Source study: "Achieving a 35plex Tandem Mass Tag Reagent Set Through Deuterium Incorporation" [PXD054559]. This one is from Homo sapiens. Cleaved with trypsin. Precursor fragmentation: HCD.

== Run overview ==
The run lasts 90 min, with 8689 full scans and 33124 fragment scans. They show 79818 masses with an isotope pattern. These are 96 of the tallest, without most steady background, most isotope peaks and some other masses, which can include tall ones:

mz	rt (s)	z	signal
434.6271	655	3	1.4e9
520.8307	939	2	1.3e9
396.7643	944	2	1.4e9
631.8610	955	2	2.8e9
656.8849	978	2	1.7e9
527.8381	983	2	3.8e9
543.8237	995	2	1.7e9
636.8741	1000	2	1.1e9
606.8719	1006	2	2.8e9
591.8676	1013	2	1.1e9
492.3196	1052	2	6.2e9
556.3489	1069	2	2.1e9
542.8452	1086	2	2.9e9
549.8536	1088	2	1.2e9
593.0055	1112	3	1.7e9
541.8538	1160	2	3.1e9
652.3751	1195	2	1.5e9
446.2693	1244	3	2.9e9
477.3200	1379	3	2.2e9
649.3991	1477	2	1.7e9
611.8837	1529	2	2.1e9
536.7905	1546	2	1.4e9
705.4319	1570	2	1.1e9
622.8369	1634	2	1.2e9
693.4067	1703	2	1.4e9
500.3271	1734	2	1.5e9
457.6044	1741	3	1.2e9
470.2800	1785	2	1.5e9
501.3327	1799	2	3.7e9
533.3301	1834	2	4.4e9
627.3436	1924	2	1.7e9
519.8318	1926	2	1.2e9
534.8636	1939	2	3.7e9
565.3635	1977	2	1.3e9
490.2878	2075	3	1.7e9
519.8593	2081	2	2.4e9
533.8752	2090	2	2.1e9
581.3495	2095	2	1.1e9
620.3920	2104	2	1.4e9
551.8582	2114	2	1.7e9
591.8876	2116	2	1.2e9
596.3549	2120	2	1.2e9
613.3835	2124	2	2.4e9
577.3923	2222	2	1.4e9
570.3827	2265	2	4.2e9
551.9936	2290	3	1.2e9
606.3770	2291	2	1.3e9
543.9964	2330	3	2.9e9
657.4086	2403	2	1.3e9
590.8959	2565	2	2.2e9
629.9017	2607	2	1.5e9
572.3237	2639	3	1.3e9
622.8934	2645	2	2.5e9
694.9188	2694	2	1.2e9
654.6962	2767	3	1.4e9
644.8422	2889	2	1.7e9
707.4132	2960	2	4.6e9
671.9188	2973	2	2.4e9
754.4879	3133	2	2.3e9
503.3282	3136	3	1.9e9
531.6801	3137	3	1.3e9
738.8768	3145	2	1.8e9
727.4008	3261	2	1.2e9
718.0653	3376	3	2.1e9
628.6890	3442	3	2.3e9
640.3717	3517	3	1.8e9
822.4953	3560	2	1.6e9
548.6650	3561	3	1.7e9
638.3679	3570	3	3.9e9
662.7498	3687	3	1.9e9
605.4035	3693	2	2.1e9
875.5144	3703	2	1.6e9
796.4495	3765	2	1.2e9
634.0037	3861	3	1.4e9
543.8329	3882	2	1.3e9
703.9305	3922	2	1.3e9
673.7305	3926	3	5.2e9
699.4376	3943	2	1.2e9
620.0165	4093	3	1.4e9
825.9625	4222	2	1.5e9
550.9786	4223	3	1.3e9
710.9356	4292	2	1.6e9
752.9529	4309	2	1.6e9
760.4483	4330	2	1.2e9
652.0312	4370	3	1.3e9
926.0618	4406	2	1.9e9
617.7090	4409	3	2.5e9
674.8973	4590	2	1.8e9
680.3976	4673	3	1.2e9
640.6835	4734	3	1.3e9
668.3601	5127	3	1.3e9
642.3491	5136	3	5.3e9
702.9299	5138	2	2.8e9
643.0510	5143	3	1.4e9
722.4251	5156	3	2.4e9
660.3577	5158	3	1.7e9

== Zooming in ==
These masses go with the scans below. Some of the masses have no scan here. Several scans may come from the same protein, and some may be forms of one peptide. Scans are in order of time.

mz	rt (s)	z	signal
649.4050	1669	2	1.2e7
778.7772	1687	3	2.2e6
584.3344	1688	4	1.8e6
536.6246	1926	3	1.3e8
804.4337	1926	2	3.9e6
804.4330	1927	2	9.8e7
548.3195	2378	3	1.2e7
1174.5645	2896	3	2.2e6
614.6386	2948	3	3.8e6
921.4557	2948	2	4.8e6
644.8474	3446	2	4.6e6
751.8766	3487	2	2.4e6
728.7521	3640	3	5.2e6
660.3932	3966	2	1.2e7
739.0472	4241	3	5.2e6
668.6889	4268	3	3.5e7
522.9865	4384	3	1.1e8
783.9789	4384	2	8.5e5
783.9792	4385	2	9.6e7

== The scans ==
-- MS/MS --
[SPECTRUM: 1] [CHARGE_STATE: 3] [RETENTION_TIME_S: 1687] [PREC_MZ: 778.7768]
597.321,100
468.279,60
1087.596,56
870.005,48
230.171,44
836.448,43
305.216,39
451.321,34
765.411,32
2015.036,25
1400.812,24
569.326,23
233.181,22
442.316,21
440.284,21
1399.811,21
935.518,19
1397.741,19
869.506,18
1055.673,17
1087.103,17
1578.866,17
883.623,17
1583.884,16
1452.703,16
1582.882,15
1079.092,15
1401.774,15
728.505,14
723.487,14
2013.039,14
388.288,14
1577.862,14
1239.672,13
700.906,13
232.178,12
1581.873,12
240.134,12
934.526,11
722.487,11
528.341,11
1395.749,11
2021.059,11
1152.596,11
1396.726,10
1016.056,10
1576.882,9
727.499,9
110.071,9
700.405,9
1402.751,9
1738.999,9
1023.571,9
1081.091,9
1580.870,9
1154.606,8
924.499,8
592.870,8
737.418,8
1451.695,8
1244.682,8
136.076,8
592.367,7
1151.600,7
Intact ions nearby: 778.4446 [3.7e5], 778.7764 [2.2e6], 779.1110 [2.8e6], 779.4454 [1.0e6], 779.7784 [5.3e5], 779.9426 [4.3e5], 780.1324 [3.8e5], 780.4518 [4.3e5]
Interpreted peaks: 451.321 (y1 +K(tmtpro)), 883.623 (y2 +K(tmtpro)), 442.316 (y2^2), 1055.673 (y4 +GD), 528.341 (y4^2), 592.367 (y5^2 +Q), 1399.811 (y7 +SE), 700.405 (y7^2), 869.506 (y11^2), 468.279 (b1 +(tmtpro)-Y), 597.321 (b2 +E), 765.411 (b4 +PA), 836.448 (b5 +A), 935.518 (b6 +V), 1151.600 (b8 +SE), 1451.695 (b11 +QGD), 440.284 (a1), 569.326 (a2), 737.418 (a4), 240.134 (int PAA), 136.076 (imm Y), 305.216 (cleaved tag), 592.870 (y5^2 isotope), 700.906 (y7^2 isotope), 1400.812 (y7 isotope)
Best match: (tmtpro)-YEPAAVSEQGDK(tmtpro)K(tmtpro) (confidence 99%)
Source protein: Sodium/potassium-transporting ATPase subunit alpha-1 (ATP1A1, P05023)

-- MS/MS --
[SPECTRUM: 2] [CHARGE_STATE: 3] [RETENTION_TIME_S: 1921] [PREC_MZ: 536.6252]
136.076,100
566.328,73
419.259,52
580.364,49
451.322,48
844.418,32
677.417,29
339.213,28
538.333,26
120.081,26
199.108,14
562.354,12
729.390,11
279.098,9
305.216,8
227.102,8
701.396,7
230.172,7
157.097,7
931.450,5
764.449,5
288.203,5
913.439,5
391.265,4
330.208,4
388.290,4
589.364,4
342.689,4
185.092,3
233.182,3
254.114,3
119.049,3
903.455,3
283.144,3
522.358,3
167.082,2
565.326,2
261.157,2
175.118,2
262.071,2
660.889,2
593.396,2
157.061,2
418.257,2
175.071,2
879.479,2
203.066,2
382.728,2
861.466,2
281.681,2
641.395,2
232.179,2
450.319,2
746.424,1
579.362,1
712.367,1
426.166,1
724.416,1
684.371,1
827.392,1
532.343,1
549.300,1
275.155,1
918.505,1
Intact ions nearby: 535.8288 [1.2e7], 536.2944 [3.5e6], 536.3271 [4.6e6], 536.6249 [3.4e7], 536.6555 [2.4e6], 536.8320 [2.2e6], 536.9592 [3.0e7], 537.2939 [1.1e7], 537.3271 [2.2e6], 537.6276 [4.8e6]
Interpreted peaks: 451.322 (y1 +K(tmtpro)), 580.364 (y2 +E), 677.417 (y3 +P), 339.213 (y3^2), 764.449 (y4 +S), 382.728 (y4^2), 879.479 (y5 +D), 419.259 (b1 +(tmtpro)-N), 566.328 (b2 +F), 729.390 (b3 +Y), 844.418 (b4 +D), 931.450 (b5 +S), 562.354 (y2-H2O), 281.681 (y2-H2O^2), 330.208 (y3-H2O^2), 861.466 (y5-H2O), 549.300 (b2-NH3), 712.367 (b3-NH3), 827.392 (b4-NH3), 913.439 (b5-H2O), 391.265 (a1), 538.333 (a2), 701.396 (a3), 903.455 (a5), 157.097 (int SP-CO), 167.082 (int SP-H2O), 175.071 (int DS-CO), 185.092 (int SP), 199.108 (int PE-CO), 203.066 (int DS), 227.102 (int PE), 279.098 (int YD), 426.166 (int FYD), 120.081 (imm F), 136.076 (imm Y), 305.216 (cleaved tag)
Best match: (tmtpro)-NFYDSPEK(tmtpro) (confidence 99%)
Source protein: NADH dehydrogenase [ubiquinone] 1 beta subcomplex subunit 5, mitochondrial (NDUFB5, O43674)

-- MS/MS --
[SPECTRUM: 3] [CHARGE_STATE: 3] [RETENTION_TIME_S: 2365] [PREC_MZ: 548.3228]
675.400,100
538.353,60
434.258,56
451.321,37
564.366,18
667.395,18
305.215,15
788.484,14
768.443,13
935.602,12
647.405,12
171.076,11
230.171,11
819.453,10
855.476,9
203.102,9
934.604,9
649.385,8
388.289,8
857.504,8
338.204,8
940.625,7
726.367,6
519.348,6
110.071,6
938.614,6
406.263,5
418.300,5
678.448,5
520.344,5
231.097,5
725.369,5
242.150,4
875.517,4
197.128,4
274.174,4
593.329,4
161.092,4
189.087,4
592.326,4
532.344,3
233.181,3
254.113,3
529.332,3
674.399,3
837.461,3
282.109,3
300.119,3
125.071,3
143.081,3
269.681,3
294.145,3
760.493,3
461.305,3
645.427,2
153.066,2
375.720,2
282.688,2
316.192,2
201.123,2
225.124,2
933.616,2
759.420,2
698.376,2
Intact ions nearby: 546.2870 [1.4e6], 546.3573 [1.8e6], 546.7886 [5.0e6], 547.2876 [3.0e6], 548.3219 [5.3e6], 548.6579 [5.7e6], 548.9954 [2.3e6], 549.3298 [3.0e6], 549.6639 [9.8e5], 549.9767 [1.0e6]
Interpreted peaks: 451.321 (y1 +K(tmtpro)), 538.353 (y2 +S), 269.681 (y2^2), 667.395 (y3 +E), 768.443 (y4 +T), 855.476 (y5 +S), 434.258 (b1 +(tmtpro)-E), 675.400 (b3 +LQ), 788.484 (b4 +L), 875.517 (b5 +S), 520.344 (y2-H2O), 649.385 (y3-H2O), 375.720 (y4-H2O^2), 837.461 (y5-H2O), 529.332 (b2-H2O), 857.504 (b5-H2O), 406.263 (a1), 519.348 (a2), 647.405 (a3), 760.493 (a4), 161.092 (int ST-CO), 171.076 (int ST-H2O), 189.087 (int ST), 201.123 (int LS), 203.102 (int TE-CO), 231.097 (int TE), 242.150 (int LQ), 305.215 (cleaved tag)
Best match: (tmtpro)-ELQLSTESK(tmtpro) (confidence 99%)
Source protein: Progesterone-induced-blocking factor 1 (PIBF1, Q8WXW3)

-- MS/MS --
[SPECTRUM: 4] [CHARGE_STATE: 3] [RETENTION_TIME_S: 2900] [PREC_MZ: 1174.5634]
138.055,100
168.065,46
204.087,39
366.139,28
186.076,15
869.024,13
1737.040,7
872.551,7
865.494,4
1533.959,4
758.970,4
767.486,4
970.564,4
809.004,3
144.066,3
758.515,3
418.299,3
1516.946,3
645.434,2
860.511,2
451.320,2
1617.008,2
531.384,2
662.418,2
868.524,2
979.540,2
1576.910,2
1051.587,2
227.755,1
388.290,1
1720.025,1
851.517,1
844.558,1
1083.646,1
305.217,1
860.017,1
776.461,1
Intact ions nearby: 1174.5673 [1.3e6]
Interpreted peaks: 451.320 (y1 +K(tmtpro)), 662.418 (y3 +PN), 776.461 (y4 +N), 418.299 (b1 +(tmtpro)-L), 531.384 (b2 +L), 645.434 (b3 +N), 758.515 (b4 +I), 872.551 (b5 +N), 1083.646 (b7 +PN), 844.558 (a5), 138.055 (HexNAc fragment oxonium), 144.066 (HexNAc fragment oxonium), 168.065 (HexNAc-2H2O oxonium), 186.076 (HexNAc-H2O oxonium), 204.087 (HexNAc oxonium), 366.139 (HexHexNAc oxonium), 767.486 (Y0^2), 869.024 (Y1^2), 970.564 (Y2^2), 1051.587 (Y3^2), 1533.959 (Y0), 1737.040 (Y1), 305.217 (cleaved tag)
Best match: (tmtpro)-LLNINPN(HexNAc5Hex6)K(tmtpro) (confidence 90%)
Source protein: Lysosome-associated membrane glycoprotein 1 (LAMP1, P11279)

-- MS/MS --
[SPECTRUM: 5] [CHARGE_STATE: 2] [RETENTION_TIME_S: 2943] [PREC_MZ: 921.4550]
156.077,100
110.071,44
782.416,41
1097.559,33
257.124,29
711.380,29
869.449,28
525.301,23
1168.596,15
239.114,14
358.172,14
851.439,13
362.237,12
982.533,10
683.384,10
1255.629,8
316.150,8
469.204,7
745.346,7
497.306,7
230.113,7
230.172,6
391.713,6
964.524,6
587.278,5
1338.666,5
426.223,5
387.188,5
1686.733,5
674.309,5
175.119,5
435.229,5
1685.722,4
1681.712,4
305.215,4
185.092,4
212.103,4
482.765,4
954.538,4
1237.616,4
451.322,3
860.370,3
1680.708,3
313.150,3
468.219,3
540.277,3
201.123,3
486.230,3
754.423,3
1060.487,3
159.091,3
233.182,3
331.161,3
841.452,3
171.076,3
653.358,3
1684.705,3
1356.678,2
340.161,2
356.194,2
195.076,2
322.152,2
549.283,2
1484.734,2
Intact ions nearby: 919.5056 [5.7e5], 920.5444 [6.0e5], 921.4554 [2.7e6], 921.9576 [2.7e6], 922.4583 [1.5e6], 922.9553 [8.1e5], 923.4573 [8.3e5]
Interpreted peaks: 156.077 (y1 +H), 257.124 (y2 +T), 358.172 (y3 +T), 486.230 (y4 +Q), 587.278 (y5 +T), 674.309 (y6 +S), 745.346 (y7 +A), 860.370 (y8 +D), 1060.487 (y10 +SL), 362.237 (b1 +(tmtpro)-G), 525.301 (b2 +Y), 711.380 (b3 +W), 782.416 (b4 +A), 869.449 (b5 +S), 982.533 (b6 +L), 1097.559 (b7 +D), 1168.596 (b8 +A), 1255.629 (b9 +S), 1356.678 (b10 +T), 1484.734 (b11 +Q), 239.114 (y2-H2O), 340.161 (y3-H2O), 468.219 (y4-H2O), 469.204 (y4-NH3), 851.439 (b5-H2O), 964.524 (b6-H2O), 1237.616 (b9-H2O), 1338.666 (b10-H2O), 497.306 (a2), 683.384 (a3), 754.423 (a4), 841.452 (a5), 954.538 (a6), 201.123 (int SL), 212.103 (int TQ-H2O), 230.113 (int TQ), 313.150 (int TQT-H2O), 316.150 (int SLD), 331.161 (int TQT), 387.188 (int ASLD), 110.071 (imm H), 159.091 (imm W), 305.215 (cleaved tag)
Best match: (tmtpro)-GYWASLDASTQTTH (confidence 99%)
Source protein: Poly(rC)-binding protein 1 (PCBP1, Q15365)

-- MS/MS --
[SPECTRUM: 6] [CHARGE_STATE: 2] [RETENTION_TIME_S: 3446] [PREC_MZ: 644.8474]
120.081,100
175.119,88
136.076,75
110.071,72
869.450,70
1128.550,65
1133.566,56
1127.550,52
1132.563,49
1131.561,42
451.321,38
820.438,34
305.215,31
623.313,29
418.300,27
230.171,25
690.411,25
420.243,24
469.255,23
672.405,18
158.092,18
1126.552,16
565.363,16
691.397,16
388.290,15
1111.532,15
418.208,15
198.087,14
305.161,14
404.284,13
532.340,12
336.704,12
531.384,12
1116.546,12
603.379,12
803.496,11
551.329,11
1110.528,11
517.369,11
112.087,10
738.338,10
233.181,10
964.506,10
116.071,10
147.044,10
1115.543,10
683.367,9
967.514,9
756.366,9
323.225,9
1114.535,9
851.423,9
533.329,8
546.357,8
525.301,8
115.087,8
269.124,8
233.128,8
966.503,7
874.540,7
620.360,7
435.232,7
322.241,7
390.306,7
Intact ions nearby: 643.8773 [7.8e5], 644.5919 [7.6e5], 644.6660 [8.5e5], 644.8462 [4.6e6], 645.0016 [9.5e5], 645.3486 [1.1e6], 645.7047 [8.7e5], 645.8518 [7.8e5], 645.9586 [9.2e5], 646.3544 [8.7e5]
Interpreted peaks: 175.119 (y1 +R), 469.255 (y3 +FF), 756.366 (y6 +SAE), 869.450 (y7 +I), 435.232 (y7^2), 420.243 (b1 +(tmtpro)-D), 533.329 (b2 +I), 620.360 (b3 +S), 691.397 (b4 +A), 820.438 (b5 +E), 967.514 (b6 +F), 158.092 (y1-NH3), 305.161 (y2-NH3), 112.087 (imm R-NH3), 120.081 (imm F), 305.215 (cleaved tag)
Best match: (tmtpro)-DISAEFFR (confidence 99%)
Source protein: E3 ubiquitin-protein ligase Topors (TOPORS, Q9NS56)

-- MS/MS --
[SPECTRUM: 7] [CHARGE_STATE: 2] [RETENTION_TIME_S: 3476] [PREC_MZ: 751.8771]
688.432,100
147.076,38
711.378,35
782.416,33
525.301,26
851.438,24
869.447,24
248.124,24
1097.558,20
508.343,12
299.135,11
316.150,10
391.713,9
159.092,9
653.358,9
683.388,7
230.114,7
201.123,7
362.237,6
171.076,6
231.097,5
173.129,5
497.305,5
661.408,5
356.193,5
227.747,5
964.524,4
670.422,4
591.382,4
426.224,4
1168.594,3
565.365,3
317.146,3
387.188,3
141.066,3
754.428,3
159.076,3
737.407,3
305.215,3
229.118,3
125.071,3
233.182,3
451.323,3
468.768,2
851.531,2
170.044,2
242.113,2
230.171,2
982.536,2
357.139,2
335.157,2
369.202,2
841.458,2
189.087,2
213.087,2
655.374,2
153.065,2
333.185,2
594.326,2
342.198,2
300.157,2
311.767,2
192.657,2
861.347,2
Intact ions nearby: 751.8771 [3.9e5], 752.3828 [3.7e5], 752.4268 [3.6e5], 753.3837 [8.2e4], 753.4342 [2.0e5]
Against scan 5, the neutral mass is about 339.16 Da lighter. Recurring here: scan 5's b1, b2, b3, b4, b5, b6, b7 and b8. Shifted by that mass: that scan's y4 to 147.076 (y1 here), y5 to 248.124 (y2 here), y6 to 335.157 (y3 here).
Interpreted peaks: 147.076 (y1 +Q), 248.124 (y2 +T), 335.157 (y3 +S), 362.237 (b1 +(tmtpro)-G), 525.301 (b2 +Y), 711.378 (b3 +W), 782.416 (b4 +A), 869.447 (b5 +S), 982.536 (b6 +L), 1097.558 (b7 +D), 1168.594 (b8 +A), 230.114 (y2-H2O), 231.097 (y2-NH3), 317.146 (y3-H2O), 851.438 (b5-H2O), 964.524 (b6-H2O), 497.305 (a2), 683.388 (a3), 841.458 (a5), 141.066 (int AS-H2O), 159.076 (int AS), 171.076 (int ST-H2O), 173.129 (int SL-CO), 189.087 (int ST), 201.123 (int SL), 229.118 (int LD), 300.157 (int LDA), 316.150 (int SLD), 387.188 (int ASLD), 159.092 (imm W), 305.215 (cleaved tag)
Best match: (tmtpro)-GYWASLDASTQ (confidence 99%)
Source protein: Poly(rC)-binding protein 1 (PCBP1, Q15365)

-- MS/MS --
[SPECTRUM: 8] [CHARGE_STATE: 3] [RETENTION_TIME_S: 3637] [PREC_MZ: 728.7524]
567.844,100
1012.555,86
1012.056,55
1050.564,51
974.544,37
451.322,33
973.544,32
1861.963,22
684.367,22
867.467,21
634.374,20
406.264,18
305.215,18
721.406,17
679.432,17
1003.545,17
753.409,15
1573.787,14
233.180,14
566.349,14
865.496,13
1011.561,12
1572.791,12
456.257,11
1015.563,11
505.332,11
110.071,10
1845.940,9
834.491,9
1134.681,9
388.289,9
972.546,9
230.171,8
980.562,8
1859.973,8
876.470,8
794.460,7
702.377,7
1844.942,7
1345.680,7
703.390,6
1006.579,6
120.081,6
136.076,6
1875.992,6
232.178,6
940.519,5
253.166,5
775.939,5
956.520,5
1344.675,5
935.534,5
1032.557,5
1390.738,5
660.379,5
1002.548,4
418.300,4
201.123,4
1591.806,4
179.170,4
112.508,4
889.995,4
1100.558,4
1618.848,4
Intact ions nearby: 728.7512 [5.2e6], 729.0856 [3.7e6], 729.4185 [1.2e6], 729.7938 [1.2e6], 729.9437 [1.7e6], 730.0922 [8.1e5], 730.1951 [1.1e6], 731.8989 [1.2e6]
Interpreted peaks: 451.322 (y1 +K(tmtpro)), 566.349 (y2 +D), 679.432 (y3 +I), 794.460 (y4 +D), 865.496 (y5 +A), 1134.681 (y7 +IR), 567.844 (y7^2), 775.939 (y11^2), 889.995 (y13^2 +VE), 406.264 (b1 +(tmtpro)-T), 505.332 (b2 +V), 634.374 (b3 +E), 721.406 (b4 +S), 834.491 (b5 +I), 935.534 (b6 +T), 1050.564 (b7 +D), 660.379 (b9^2 +IR), 753.409 (b11^2 +AD), 867.467 (b13^2 +ID), 703.390 (b4-H2O), 1032.557 (b7-H2O), 201.123 (int SI), 456.257 (int DIRA), 305.215 (cleaved tag)
Best match: (tmtpro)-TVESITDIRADIDK(tmtpro) (confidence 99%)
Source protein: Lysosome-associated membrane glycoprotein 1 (LAMP1, P11279)

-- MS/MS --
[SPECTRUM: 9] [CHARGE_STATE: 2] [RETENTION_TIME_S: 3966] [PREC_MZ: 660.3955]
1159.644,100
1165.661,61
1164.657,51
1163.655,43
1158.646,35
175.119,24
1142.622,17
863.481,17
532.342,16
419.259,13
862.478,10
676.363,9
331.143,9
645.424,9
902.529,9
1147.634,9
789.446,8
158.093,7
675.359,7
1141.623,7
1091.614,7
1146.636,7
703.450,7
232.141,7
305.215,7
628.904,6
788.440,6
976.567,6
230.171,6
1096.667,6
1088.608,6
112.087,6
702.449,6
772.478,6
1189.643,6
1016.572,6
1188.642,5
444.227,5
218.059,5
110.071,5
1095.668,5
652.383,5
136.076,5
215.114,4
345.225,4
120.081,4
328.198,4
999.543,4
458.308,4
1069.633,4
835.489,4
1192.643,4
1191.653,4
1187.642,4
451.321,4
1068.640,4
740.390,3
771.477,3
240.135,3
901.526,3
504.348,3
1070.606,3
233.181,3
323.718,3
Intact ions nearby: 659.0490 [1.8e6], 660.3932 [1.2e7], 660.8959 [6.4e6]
Interpreted peaks: 175.119 (y1 +R), 232.141 (y2 +G), 345.225 (y3 +I), 458.308 (y4 +I), 675.359 (y6 +GC(cam)), 788.440 (y7 +I), 901.526 (y8 +L), 419.259 (b1 +(tmtpro)-N), 532.342 (b2 +L), 645.424 (b3 +I), 702.449 (b4 +G), 862.478 (b5 +C(cam)), 158.093 (y1-NH3), 215.114 (y2-NH3), 328.198 (y3-NH3), 504.348 (a2), 112.087 (imm R-NH3), 305.215 (cleaved tag)
Best match: (tmtpro)-NLIGC(cam)IIGR (confidence 99%)
Source protein: Poly(rC)-binding protein 1 (PCBP1, Q15365)

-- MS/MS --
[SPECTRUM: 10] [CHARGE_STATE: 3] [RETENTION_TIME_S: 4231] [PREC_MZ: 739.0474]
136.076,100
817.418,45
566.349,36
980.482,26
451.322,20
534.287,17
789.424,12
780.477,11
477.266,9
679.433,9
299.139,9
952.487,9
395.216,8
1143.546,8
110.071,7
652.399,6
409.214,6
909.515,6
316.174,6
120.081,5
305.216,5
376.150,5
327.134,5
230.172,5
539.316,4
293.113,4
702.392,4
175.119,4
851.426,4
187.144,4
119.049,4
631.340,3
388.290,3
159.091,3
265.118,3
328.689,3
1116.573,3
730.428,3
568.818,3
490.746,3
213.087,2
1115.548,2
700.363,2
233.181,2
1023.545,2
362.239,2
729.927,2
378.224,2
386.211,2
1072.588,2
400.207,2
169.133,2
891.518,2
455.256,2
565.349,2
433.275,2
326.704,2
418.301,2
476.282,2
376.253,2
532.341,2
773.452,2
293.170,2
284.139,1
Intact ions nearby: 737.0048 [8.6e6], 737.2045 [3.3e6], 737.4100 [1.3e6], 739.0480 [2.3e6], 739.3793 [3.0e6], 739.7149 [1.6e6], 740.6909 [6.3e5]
Interpreted peaks: 451.322 (y1 +K(tmtpro)), 566.349 (y2 +D), 679.433 (y3 +I), 780.477 (y4 +T), 1072.588 (y6 +YE), 362.239 (b1 +(tmtpro)-G), 477.266 (b2 +D), 534.287 (b3 +G), 631.340 (b4 +P), 817.418 (b5 +W), 980.482 (b6 +Y), 1143.546 (b7 +Y), 891.518 (y5-H2O), 789.424 (a5), 952.487 (a6), 1115.548 (a7), 265.118 (int YE-CO), 284.139 (int PW), 293.113 (int YE), 299.139 (int YY-CO), 327.134 (int YY), 136.076 (imm Y), 159.091 (imm W), 305.216 (cleaved tag)
Best match: (tmtpro)-GDGPWYYYETIDK(tmtpro) (confidence 99%)
Source protein: NADH dehydrogenase [ubiquinone] 1 beta subcomplex subunit 5, mitochondrial (NDUFB5, O43674)

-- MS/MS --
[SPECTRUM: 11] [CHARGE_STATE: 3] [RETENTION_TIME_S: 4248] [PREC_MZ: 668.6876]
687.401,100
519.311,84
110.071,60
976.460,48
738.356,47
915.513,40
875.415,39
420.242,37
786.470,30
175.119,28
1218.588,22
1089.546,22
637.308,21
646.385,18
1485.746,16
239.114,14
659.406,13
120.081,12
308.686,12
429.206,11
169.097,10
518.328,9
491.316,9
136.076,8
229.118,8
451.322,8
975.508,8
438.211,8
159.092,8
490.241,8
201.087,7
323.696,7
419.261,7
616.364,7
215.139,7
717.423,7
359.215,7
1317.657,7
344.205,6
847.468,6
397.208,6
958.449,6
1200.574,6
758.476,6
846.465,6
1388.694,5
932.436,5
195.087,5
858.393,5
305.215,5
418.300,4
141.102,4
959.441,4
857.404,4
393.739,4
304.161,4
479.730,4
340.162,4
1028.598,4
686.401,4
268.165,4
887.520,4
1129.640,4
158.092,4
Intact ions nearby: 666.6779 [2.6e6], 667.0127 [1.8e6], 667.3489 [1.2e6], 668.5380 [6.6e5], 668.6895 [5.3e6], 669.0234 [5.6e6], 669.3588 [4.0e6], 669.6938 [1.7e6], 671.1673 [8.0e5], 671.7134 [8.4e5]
Interpreted peaks: 175.119 (y1 +R), 304.161 (y2 +E), 490.241 (y3 +W), 637.308 (y4 +F), 738.356 (y5 +T), 875.415 (y6 +H), 438.211 (y6^2), 976.460 (y7 +T), 1089.546 (y8 +I), 1218.588 (y9 +E), 1317.657 (y10 +V), 1388.694 (y11 +A), 1485.746 (y12 +P), 420.242 (b1 +(tmtpro)-D), 519.311 (b2 +V), 616.364 (b3 +P), 687.401 (b4 +A), 786.470 (b5 +V), 915.513 (b6 +E), 1028.598 (b7 +I), 1129.640 (b8 +T), 158.092 (y1-NH3), 857.404 (y6-H2O), 858.393 (y6-NH3), 429.206 (y6-H2O^2), 958.449 (y7-H2O), 959.441 (y7-NH3), 479.730 (y7-H2O^2), 1200.574 (y9-H2O), 491.316 (a2), 659.406 (a4), 758.476 (a5), 887.520 (a6), 141.102 (int PA-CO), 169.097 (int PA), 215.139 (int IT), 229.118 (int VE), 239.114 (int TH), 268.165 (int VPA), 340.162 (int THT), 397.208 (int PAVE), 110.071 (imm H), 120.081 (imm F), 159.092 (imm W), 305.215 (cleaved tag)
Best match: (tmtpro)-DVPAVEITHTFWER (confidence 99%)
Source protein: Amine oxidase [flavin-containing] A (MAOA, P21397)

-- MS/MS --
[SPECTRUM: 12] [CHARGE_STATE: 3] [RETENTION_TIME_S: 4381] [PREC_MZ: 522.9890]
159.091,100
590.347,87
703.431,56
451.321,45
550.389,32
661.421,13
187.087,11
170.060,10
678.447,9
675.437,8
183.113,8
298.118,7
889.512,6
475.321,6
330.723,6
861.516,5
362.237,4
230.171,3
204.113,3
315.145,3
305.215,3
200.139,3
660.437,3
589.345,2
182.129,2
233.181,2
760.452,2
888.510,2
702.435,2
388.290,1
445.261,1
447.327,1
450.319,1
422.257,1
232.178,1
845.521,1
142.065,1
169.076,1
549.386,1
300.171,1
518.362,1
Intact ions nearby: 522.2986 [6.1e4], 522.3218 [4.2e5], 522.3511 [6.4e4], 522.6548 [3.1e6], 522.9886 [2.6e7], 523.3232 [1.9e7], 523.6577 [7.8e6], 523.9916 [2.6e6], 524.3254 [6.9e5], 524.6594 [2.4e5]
Interpreted peaks: 451.321 (y1 +K(tmtpro)), 550.389 (y2 +V), 678.447 (y3 +Q), 362.237 (b1 +(tmtpro)-G), 475.321 (b2 +L), 590.347 (b3 +D), 703.431 (b4 +L), 889.512 (b5 +W), 660.437 (y3-H2O), 661.421 (y3-NH3), 447.327 (a2), 675.437 (a4), 861.516 (a5), 300.171 (int LW), 315.145 (int WQ), 159.091 (imm W), 305.215 (cleaved tag)
Best match: (tmtpro)-GLDLWQVK(tmtpro) (confidence 99%)
Source protein: Calreticulin (CALR, P27797)

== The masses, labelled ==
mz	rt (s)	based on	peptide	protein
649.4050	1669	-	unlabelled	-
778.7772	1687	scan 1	(tmtpro)-YEPAAVSEQGDK(tmtpro)K(tmtpro)	ATP1A1
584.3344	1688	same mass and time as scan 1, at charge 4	(tmtpro)-YEPAAVSEQGDK(tmtpro)K(tmtpro)	ATP1A1
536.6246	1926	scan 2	(tmtpro)-NFYDSPEK(tmtpro)	NDUFB5
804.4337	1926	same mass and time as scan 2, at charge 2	(tmtpro)-NFYDSPEK(tmtpro)	NDUFB5
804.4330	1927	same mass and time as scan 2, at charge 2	(tmtpro)-NFYDSPEK(tmtpro)	NDUFB5
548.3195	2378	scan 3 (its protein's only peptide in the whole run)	(tmtpro)-ELQLSTESK(tmtpro)	PIBF1 (rests on one peptide)
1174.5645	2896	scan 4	(tmtpro)-LLNINPN(HexNAc5Hex6)K(tmtpro)	LAMP1
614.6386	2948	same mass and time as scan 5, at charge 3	(tmtpro)-GYWASLDASTQTTH	PCBP1
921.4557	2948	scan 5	(tmtpro)-GYWASLDASTQTTH	PCBP1
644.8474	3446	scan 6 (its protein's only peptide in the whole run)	(tmtpro)-DISAEFFR	TOPORS (rests on one peptide)
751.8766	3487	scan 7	(tmtpro)-GYWASLDASTQ	PCBP1
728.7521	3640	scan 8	(tmtpro)-TVESITDIRADIDK(tmtpro)	LAMP1
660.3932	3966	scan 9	(tmtpro)-NLIGC(cam)IIGR	PCBP1
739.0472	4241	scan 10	(tmtpro)-GDGPWYYYETIDK(tmtpro)	NDUFB5
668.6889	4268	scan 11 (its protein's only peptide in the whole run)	(tmtpro)-DVPAVEITHTFWER	MAOA (rests on one peptide)
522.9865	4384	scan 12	(tmtpro)-GLDLWQVK(tmtpro)	CALR
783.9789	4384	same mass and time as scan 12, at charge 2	(tmtpro)-GLDLWQVK(tmtpro)	CALR
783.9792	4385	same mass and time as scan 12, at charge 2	(tmtpro)-GLDLWQVK(tmtpro)	CALR

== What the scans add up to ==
- Scans 2 and 10: 2 peptides of NADH dehydrogenase [ubiquinone] 1 beta subcomplex subunit 5, mitochondrial (NDUFB5, O43674). These scans cover residues 124-131 and 164-176 of its 189 residues.
- Scans 4 and 8: 2 peptides of Lysosome-associated membrane glycoprotein 1 (LAMP1, P11279). These scans cover residues 138-151 and 255-262 of its 417 residues.
- Scans 5, 7 and 9: 3 peptides of Poly(rC)-binding protein 1 (PCBP1, Q15365). These scans cover residues 269-282 and 289-297 of its 356 residues.